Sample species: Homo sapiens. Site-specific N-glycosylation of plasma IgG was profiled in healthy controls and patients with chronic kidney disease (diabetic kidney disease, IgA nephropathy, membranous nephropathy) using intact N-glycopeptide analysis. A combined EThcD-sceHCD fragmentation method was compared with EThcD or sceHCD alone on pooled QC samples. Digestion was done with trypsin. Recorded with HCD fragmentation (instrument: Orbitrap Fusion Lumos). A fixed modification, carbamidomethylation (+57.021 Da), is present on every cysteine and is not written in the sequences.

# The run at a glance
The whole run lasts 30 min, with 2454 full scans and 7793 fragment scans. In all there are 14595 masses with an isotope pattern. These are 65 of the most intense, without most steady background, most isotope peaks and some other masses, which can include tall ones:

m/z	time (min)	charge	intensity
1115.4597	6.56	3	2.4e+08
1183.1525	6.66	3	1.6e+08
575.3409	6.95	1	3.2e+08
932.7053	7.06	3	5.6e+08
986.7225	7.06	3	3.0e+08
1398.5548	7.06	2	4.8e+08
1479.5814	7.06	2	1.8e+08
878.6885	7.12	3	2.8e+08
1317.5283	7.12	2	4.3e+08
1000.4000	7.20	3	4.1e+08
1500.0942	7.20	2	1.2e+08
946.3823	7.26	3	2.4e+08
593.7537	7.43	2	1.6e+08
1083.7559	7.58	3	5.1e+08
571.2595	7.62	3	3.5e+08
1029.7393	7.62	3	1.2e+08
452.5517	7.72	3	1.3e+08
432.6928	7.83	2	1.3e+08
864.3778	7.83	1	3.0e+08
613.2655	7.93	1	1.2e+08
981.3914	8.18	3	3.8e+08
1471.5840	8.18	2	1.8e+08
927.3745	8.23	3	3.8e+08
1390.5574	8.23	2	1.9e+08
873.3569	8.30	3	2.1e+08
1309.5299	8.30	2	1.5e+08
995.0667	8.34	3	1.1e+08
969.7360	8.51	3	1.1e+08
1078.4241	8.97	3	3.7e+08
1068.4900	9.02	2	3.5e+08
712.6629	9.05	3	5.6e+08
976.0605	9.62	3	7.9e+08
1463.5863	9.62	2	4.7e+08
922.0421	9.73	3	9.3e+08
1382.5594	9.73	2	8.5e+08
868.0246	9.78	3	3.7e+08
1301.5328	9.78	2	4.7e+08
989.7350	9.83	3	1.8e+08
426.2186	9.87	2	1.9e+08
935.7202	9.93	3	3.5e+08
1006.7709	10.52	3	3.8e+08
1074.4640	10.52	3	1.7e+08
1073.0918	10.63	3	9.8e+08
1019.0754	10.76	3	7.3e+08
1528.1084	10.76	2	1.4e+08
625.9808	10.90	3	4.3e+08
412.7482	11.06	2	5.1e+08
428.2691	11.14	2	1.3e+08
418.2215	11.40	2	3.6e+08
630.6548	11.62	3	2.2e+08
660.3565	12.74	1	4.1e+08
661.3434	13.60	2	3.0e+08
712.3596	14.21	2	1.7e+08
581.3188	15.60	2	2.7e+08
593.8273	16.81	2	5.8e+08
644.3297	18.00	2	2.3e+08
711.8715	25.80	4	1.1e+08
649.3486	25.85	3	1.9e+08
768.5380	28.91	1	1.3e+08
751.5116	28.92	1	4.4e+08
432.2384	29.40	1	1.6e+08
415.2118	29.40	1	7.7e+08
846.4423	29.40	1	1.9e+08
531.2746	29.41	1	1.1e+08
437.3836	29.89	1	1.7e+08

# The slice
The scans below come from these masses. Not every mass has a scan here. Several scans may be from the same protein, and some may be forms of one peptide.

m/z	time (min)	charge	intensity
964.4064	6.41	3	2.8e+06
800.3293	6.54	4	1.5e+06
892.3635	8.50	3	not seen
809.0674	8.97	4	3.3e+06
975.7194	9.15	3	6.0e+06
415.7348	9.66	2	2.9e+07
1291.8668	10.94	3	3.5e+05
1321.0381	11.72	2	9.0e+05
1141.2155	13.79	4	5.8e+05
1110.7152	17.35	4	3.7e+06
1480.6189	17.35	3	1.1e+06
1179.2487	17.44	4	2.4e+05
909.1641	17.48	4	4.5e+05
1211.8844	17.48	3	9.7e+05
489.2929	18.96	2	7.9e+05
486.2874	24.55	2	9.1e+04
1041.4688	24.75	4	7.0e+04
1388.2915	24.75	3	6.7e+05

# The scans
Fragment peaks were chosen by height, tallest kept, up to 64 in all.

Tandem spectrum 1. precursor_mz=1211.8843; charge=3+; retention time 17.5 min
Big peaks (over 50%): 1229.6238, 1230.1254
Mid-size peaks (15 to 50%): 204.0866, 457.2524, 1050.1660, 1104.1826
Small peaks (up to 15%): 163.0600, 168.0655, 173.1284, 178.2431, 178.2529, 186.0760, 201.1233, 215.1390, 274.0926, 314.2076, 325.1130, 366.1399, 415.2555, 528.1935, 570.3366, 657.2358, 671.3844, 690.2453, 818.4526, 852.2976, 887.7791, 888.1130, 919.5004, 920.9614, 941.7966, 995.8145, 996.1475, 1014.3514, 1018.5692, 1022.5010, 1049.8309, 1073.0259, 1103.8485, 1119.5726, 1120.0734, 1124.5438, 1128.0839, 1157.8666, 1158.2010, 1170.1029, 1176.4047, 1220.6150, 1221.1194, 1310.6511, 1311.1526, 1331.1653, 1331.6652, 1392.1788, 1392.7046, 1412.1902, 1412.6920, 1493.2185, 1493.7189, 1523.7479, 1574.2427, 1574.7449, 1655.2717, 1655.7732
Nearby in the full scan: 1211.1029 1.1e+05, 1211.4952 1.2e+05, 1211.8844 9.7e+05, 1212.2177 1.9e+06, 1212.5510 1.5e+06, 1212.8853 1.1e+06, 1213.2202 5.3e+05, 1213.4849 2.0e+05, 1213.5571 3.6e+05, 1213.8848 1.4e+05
What each peak is:
ion	m/z
y4	457.2524
y5 +I	570.3366
y6 +T	671.3844
y7 +F	818.4526
y8 +T	919.5004
y9 +V	1018.5692
y17^2+	920.9614
b2 +TV	201.1233
b3 +L	314.2076
b4 +T	415.2555
a2	173.1284
HexNAc-2H2O oxonium	168.0655
HexNAc-H2O oxonium	186.0760
HexNAc oxonium	204.0866
HexHexNAc oxonium	366.1399
Hex2HexNAc oxonium	528.1935
Y2^3+	887.7791
Y3^3+	941.7966
Y4^3+	995.8145
Y5^3+	1049.8309
Y0^2+	1128.0839
Y1^2+	1229.6238
Y2^2+	1331.1653
Y3^2+	1412.1902
Y4^2+	1493.2185
Y5^2+	1574.2427
internal-LT	215.1390
Y2^3+ isotope	888.1130
Y4^3+ isotope	996.1475
Y5^3+ isotope	1050.1660
Y1^2+ isotope	1230.1254
Y2^2+ isotope	1331.6652
Y3^2+ isotope	1412.6920
Y4^2+ isotope	1493.7189
Y5^2+ isotope	1574.7449
First choice: TVLTPATNHMGNVTFTIPANR plus an N-glycan near 1378 Da; its composition is open [90%]
From: Complement C3 (C3, P01024)

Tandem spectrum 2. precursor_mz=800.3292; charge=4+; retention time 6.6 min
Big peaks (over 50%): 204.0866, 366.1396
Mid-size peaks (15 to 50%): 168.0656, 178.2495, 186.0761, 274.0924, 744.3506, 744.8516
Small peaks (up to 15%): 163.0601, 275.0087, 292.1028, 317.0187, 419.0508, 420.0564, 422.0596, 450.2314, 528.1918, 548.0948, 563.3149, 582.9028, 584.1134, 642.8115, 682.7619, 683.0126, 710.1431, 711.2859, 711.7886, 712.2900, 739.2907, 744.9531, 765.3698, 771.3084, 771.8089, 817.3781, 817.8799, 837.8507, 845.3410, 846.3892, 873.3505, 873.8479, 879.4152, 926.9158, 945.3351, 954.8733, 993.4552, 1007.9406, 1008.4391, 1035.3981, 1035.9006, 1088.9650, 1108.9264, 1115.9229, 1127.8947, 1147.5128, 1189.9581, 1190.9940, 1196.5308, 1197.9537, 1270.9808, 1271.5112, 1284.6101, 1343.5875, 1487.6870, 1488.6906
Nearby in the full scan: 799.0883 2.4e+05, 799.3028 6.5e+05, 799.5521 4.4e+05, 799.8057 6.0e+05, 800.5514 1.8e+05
What each peak is:
ion	m/z
y4	450.2314
y5 +I	563.3149
y7 +SD	765.3698
y8 +N	879.4152
y9 +N	993.4552
b7-H2O	817.3781
HexNAc-2H2O oxonium	168.0656
HexNAc-H2O oxonium	186.0761
HexNAc oxonium	204.0866
NeuAc-H2O oxonium	274.0924
NeuAc oxonium	292.1028
HexHexNAc oxonium	366.1396
Hex2HexNAc oxonium	528.1918
Y0^2+	642.8115
Y1^2+	744.3506
Y3^2+	926.9158
Y4^2+	1007.9406
Y5^2+	1088.9650
Y0	1284.6101
Y1	1487.6870
Y1^2+ isotope	744.8516
Y4^2+ isotope	1008.4391
Y1 isotope	1488.6906
First choice: YKNNSDISSTR carrying about 1914 Da of N-glycan of unsettled composition [90%]
From: Immunoglobulin heavy constant mu (IGHM, P01871)

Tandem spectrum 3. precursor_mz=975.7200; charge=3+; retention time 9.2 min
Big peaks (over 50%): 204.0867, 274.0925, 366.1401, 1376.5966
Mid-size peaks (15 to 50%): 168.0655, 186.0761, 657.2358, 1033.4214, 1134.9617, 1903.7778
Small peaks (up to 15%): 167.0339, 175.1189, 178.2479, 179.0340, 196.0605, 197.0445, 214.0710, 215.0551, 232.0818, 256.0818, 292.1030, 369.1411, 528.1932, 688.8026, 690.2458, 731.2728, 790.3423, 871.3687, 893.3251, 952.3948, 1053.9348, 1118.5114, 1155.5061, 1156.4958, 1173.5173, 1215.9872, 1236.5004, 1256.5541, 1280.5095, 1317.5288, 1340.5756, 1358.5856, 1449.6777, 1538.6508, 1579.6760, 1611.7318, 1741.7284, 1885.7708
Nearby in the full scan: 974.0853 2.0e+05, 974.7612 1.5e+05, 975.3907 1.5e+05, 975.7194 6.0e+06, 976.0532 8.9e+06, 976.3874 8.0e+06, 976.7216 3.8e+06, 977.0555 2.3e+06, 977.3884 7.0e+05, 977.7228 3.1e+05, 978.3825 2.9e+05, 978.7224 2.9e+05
What each peak is: none
First choice: no reliable match

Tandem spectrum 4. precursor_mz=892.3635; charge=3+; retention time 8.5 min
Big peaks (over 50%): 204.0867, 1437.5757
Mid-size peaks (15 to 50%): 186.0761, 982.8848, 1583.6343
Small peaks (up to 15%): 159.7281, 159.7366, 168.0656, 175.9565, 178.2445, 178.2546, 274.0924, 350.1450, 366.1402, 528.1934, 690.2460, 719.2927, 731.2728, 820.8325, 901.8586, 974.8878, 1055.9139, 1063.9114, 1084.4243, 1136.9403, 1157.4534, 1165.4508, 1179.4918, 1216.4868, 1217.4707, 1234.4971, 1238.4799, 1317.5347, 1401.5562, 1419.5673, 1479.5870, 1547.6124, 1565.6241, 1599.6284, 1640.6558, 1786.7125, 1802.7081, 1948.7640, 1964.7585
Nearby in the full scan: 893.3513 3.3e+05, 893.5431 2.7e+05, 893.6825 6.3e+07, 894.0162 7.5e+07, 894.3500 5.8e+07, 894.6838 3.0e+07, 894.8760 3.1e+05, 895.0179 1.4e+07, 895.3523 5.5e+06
What each peak is: none
First choice: no reliable match

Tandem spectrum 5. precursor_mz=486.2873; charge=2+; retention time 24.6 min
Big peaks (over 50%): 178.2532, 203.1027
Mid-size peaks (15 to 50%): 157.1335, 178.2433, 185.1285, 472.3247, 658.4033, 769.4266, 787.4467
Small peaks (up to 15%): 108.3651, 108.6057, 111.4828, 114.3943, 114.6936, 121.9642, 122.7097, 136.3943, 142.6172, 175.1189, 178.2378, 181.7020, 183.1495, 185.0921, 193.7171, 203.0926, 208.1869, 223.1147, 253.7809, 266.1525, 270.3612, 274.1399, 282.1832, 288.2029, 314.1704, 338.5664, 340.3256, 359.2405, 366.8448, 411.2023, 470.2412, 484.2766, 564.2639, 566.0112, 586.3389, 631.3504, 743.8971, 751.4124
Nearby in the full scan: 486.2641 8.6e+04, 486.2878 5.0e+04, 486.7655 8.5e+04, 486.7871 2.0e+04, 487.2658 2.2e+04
What each peak is:
ion	m/z
y2 +RI	288.2029
y3 +A	359.2405
y4 +L	472.3247
y5 +W	658.4033
y6 +E	787.4467
b2 +AL	185.1285
b3 +E	314.1704
a2	157.1335
First choice: ALEWLARI [99%]
From: Immunoglobulin mu heavy chain (P0DOX6) (or a close relative)

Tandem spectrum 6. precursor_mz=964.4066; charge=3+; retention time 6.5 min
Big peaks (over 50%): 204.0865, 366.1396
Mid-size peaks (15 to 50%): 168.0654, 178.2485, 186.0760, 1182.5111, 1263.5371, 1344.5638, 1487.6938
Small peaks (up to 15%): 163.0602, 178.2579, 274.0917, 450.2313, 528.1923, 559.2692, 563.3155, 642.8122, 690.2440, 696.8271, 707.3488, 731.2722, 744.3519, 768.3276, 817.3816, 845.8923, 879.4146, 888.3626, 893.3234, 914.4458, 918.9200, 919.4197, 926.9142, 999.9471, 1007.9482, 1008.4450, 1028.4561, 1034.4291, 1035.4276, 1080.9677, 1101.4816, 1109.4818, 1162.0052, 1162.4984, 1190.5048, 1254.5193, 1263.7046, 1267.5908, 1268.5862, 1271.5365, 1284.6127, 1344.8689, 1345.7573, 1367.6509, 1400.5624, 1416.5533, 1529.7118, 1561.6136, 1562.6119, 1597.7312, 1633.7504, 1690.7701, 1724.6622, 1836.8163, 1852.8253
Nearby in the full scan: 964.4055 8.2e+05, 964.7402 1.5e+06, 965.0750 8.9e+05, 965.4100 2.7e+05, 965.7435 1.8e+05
What each peak is:
ion	m/z
y4	450.2313
y5 +I	563.3155
y8 +NSD	879.4146
b7-H2O	817.3816
HexNAc-2H2O oxonium	168.0654
HexNAc-H2O oxonium	186.0760
HexNAc oxonium	204.0865
HexHexNAc oxonium	366.1396
Hex2HexNAc oxonium	528.1923
Y0^2+	642.8122
Y1^2+	744.3519
Y2^2+	845.8923
Y2+Fuc^2+	918.9200
Y3^2+	926.9142
Y4^2+	1007.9482
Y0	1284.6127
Y1	1487.6938
Y1+Fuc	1633.7504
Y2	1690.7701
Y2+Fuc	1836.8163
Y3	1852.8253
Y2+Fuc^2+ isotope	919.4197
Y4^2+ isotope	1008.4450
First choice: YKN(HexNAc4Hex4Fuc1)NSDISSTR [90%]
From: Immunoglobulin heavy constant mu (IGHM, P01871)

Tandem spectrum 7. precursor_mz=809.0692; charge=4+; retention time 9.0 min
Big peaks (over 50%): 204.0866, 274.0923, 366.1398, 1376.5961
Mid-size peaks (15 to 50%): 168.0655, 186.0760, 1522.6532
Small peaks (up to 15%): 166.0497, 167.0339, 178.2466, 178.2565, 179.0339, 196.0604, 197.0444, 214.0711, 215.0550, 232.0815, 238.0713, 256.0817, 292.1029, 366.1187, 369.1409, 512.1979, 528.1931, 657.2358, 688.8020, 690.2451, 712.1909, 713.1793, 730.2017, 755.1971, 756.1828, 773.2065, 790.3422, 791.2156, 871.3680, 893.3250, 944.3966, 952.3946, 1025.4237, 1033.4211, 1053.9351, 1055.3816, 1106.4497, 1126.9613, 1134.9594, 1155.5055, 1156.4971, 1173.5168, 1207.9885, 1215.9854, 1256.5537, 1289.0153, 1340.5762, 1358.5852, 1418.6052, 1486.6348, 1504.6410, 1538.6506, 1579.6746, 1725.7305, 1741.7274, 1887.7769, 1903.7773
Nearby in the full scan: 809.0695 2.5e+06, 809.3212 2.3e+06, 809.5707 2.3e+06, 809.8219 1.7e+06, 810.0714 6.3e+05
What each peak is: none
First choice: no confident match

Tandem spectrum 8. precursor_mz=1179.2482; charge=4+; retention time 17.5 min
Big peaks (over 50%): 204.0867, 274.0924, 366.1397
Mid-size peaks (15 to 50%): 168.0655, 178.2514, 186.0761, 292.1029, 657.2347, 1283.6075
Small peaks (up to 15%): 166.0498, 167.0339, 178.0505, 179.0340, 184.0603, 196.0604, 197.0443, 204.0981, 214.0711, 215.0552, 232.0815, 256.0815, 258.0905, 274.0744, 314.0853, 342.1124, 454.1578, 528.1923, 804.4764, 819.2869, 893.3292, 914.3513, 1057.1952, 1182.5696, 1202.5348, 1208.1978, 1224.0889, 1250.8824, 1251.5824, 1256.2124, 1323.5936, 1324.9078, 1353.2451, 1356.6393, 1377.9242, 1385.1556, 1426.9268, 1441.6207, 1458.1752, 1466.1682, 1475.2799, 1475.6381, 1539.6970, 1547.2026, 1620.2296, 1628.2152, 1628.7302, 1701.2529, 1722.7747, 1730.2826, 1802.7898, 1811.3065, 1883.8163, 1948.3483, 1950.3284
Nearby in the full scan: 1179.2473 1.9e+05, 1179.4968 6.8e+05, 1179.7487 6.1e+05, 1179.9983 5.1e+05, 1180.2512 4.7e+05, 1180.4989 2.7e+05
What each peak is: none
First choice: no confident match

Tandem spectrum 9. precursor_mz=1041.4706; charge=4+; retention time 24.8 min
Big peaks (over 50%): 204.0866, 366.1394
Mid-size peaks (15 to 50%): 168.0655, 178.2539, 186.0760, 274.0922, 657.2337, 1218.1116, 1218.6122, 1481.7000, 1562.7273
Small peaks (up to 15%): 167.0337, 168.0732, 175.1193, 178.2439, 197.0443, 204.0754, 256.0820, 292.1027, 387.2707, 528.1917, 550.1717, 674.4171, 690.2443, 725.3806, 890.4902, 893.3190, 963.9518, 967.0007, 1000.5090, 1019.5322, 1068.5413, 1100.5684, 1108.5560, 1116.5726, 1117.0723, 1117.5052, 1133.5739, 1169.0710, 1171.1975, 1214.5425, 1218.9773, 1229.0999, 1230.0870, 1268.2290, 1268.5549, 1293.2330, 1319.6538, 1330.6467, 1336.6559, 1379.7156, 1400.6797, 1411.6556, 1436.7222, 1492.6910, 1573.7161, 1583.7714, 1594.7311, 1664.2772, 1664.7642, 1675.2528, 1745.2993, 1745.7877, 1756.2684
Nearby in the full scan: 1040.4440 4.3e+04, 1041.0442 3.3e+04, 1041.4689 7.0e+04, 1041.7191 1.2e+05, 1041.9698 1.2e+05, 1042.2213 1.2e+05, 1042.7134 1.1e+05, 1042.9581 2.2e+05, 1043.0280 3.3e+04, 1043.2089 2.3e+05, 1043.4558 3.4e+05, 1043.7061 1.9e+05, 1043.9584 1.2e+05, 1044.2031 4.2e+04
What each peak is:
ion	m/z
y1 +R	175.1193
y3 +LV	387.2707
y6 +STV	674.4171
y8 +TD	890.4902
y9 +E	1019.5322
y10 +N	1133.5739
y12 +FV	1379.7156
y17^2+	967.0007
b7	725.3806
b9 +QF	1000.5090
HexNAc-2H2O oxonium	168.0655
HexNAc-H2O oxonium	186.0760
HexNAc oxonium	204.0866
HexHexNAc oxonium	366.1394
Hex2HexNAc oxonium	528.1917
Y1^2+	1218.1116
Y2^2+	1319.6538
Y3^2+	1400.6797
Y4^2+	1481.7000
Y5^2+	1562.7273
Y1^2+ isotope	1218.6122
First choice: LDAPTNLQFVNETDSTVLVR plus an N-glycan near 1931 Da; its composition is open [90%]
From: Fibronectin (FN1, P02751)

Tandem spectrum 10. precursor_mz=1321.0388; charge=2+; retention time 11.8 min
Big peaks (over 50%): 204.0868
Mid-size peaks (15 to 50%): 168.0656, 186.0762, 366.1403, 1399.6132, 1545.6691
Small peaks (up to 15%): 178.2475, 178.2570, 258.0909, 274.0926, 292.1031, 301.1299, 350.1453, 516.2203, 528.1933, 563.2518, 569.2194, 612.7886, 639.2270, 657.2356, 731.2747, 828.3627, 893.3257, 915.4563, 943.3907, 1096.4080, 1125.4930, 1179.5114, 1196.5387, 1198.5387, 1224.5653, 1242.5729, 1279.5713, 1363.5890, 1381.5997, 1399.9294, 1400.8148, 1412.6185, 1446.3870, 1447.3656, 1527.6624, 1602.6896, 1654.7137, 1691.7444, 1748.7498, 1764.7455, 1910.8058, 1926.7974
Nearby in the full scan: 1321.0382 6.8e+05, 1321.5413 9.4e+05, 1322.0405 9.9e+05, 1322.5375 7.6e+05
What each peak is: none
First choice: unassigned

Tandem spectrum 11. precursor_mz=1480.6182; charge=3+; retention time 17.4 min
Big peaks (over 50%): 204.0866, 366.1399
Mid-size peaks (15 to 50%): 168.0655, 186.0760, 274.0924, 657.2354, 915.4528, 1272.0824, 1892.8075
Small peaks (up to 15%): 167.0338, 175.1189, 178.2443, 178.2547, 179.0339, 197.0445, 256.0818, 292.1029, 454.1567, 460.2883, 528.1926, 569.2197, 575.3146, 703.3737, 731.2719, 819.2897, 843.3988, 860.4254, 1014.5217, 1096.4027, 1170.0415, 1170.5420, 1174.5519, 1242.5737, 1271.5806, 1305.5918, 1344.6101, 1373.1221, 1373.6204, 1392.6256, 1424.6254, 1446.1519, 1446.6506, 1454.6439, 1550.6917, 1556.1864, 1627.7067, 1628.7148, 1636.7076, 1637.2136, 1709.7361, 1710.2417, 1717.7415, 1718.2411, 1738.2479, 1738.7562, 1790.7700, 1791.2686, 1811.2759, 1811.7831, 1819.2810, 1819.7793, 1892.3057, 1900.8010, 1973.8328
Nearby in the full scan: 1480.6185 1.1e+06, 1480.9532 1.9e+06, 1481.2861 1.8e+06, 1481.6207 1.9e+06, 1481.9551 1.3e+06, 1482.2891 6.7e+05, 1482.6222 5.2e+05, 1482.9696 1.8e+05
What each peak is:
ion	m/z
y1 +R	175.1189
y4 +TAI	460.2883
y5 +D	575.3146
y6 +Q	703.3737
y8 +PD	915.4528
y9 +V	1014.5217
y10 +C	1174.5519
y11 +M	1305.5918
y12 +S	1392.6256
y14 +AS	1550.6917
b8	860.4254
b13	1424.6254
b15 +PD	1636.7076
b8-NH3	843.3988
HexNAc-2H2O oxonium	168.0655
HexNAc-H2O oxonium	186.0760
HexNAc oxonium	204.0866
NeuAc-H2O oxonium	274.0924
NeuAc oxonium	292.1029
HexHexNAc oxonium	366.1399
Hex2HexNAc oxonium	528.1926
HexHexNAcNeuAc oxonium	657.2354
Y0^2+	1170.0415
Y1^2+	1271.5806
Y1+Fuc^2+	1344.6101
Y2^2+	1373.1221
Y2+Fuc^2+	1446.1519
Y0^2+ isotope	1170.5420
Y1^2+ isotope	1272.0824
Y2^2+ isotope	1373.6204
Y2+Fuc^2+ isotope	1446.6506
First choice: GLTFQQN(HexNAc5Hex4Fuc1NeuAc1)ASSMCVPDQDTAIR [90%]
From: Immunoglobulin heavy constant mu (IGHM, P01871) (or a close relative)

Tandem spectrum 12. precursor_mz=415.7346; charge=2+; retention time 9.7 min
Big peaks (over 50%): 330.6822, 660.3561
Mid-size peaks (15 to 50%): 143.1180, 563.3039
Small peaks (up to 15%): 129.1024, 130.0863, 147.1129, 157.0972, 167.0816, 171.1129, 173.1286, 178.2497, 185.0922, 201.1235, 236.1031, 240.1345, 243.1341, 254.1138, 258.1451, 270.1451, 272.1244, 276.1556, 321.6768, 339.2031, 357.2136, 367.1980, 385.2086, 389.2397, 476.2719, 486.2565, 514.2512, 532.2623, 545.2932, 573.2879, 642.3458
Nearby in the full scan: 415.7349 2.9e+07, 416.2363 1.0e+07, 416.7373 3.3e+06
What each peak is:
ion	m/z
y1 +K	147.1129
y2 +E	276.1556
y3 +I	389.2397
y4 +S	476.2719
y5 +S	563.3039
y6 +P	660.3561
y6^2+	330.6822
b2 +GL	171.1129
y1-H2O	129.1024
y1-NH3	130.0863
y2-H2O	258.1451
y5-H2O	545.2932
y6-H2O	642.3458
y6-H2O^2+	321.6768
a2	143.1180
internal-PS-CO	157.0972
internal-PS-H2O	167.0816
internal-SI-CO	173.1286
internal-PS	185.0922
internal-SI	201.1235
internal-IE	243.1341
internal-PSS-H2O	254.1138
internal-PSS	272.1244
internal-LPSS	385.2086
internal-PSSIE	514.2512
First choice: GLPSSIEK [99%]
From: Immunoglobulin heavy constant gamma 4 (IGHG4, P01861)

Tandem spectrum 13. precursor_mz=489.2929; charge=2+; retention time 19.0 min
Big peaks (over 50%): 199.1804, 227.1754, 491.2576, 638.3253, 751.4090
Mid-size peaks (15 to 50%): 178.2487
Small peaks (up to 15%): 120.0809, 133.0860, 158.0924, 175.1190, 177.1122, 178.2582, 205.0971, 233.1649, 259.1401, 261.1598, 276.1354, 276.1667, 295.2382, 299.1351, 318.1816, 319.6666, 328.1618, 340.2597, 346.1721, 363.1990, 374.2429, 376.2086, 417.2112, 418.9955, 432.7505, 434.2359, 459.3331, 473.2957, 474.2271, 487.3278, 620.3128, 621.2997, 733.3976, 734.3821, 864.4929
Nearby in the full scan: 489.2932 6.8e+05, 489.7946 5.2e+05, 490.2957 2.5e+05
What each peak is:
ion	m/z
y1 +R	175.1190
y6	751.4090
y6^2+	376.2086
y7 +I	864.4929
y7^2+	432.7505
b2 +LI	227.1754
y1-NH3	158.0924
y6-H2O	733.3976
y6-NH3	734.3821
a2	199.1804
First choice: LIDYGKLR [25%]
From: Alpha-actinin-1 (ACTN1, P12814), if the peptide is right

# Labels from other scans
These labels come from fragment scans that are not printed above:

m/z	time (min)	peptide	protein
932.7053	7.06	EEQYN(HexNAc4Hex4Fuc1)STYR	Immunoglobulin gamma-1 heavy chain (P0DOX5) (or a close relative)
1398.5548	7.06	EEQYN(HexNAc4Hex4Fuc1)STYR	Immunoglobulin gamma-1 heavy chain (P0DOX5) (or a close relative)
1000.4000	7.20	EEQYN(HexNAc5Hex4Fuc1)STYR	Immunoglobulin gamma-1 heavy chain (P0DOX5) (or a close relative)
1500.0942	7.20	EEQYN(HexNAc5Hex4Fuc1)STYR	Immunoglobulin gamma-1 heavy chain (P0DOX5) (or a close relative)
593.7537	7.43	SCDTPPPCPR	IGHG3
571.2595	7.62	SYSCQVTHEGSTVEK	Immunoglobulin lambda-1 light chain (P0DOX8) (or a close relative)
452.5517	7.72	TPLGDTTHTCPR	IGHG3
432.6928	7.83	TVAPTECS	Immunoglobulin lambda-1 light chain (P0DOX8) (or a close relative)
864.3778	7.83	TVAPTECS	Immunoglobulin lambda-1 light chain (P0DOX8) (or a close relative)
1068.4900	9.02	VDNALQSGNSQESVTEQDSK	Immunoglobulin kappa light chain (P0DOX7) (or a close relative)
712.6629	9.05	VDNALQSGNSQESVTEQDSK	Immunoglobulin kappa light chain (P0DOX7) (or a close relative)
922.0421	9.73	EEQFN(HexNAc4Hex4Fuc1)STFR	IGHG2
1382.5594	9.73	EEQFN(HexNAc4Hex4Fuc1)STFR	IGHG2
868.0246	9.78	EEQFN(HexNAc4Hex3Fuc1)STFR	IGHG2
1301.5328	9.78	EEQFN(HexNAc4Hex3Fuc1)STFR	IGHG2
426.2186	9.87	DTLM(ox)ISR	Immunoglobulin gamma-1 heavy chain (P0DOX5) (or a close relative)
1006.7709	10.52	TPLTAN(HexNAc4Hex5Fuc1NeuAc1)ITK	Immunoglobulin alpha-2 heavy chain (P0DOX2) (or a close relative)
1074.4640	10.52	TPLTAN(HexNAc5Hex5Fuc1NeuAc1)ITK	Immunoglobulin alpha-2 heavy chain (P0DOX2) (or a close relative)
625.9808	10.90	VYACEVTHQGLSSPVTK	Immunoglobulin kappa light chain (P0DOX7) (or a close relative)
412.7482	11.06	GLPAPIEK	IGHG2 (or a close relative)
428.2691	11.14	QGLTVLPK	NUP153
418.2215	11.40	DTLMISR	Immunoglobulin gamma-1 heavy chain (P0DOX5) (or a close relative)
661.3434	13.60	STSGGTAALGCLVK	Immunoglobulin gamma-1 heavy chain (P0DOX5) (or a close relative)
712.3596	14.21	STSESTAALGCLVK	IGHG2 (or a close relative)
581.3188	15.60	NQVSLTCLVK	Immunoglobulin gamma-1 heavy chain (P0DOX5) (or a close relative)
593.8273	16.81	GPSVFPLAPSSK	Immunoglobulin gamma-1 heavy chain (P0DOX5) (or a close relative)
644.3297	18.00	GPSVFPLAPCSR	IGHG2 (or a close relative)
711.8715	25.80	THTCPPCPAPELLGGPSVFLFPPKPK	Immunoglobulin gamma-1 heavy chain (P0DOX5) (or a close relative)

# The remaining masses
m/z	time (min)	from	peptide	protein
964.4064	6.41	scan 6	YKN(HexNAc4Hex4Fuc1)NSDISSTR	IGHM
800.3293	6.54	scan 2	YKNNSDISSTR with an N-glycan of about 1914 Da, composition not settled	IGHM
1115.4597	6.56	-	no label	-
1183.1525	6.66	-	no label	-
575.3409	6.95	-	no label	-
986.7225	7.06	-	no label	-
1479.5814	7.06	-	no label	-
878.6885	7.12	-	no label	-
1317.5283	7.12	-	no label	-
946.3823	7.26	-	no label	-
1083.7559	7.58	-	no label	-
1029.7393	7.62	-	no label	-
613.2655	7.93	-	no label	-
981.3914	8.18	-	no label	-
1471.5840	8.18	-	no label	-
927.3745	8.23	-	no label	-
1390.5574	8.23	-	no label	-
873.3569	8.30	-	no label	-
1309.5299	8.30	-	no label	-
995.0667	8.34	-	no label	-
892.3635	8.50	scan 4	no label	-
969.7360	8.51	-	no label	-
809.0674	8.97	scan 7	no label	-
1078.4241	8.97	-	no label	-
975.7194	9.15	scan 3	no label	-
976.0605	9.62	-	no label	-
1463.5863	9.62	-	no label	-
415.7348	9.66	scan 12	GLPSSIEK	IGHG4
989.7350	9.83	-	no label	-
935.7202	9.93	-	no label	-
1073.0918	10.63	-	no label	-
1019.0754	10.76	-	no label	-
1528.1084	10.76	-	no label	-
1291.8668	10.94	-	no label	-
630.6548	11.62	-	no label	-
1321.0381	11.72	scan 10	no label	-
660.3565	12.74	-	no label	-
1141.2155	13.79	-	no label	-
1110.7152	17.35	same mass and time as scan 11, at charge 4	GLTFQQN(HexNAc5Hex4Fuc1NeuAc1)ASSMCVPDQDTAIR	IGHM (or a close relative)
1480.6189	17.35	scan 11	GLTFQQN(HexNAc5Hex4Fuc1NeuAc1)ASSMCVPDQDTAIR	IGHM (or a close relative)
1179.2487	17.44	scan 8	no label	-
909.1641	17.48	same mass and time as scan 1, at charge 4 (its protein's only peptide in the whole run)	TVLTPATNHMGNVTFTIPANR, glycosylated (about 1378 Da of glycan, composition uncertain)	C3 (rests on one peptide)
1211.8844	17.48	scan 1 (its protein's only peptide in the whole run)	TVLTPATNHMGNVTFTIPANR with an N-glycan of about 1378 Da, composition not settled	C3 (rests on one peptide)
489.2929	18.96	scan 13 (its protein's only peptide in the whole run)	LIDYGKLR (only a guess)	ACTN1, if the peptide is right (rests on one peptide)
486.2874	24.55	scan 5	ALEWLARI	Immunoglobulin mu heavy chain (P0DOX6) (or a close relative)
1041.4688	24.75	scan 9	LDAPTNLQFVNETDSTVLVR, glycosylated (about 1931 Da of glycan, composition uncertain)	FN1
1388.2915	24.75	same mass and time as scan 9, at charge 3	LDAPTNLQFVNETDSTVLVR, glycosylated (about 1931 Da of glycan, composition uncertain)	FN1
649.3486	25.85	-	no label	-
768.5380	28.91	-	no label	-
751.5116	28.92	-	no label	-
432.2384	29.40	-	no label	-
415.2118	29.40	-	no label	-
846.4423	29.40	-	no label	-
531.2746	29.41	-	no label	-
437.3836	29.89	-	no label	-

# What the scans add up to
- Scans 2, 6 and 11: 2 peptides of Immunoglobulin heavy constant mu (IGHM, P01871). These scans cover residues 44-54 and 203-223 of its 474 residues. 1 of the peptides could also come from a close relative.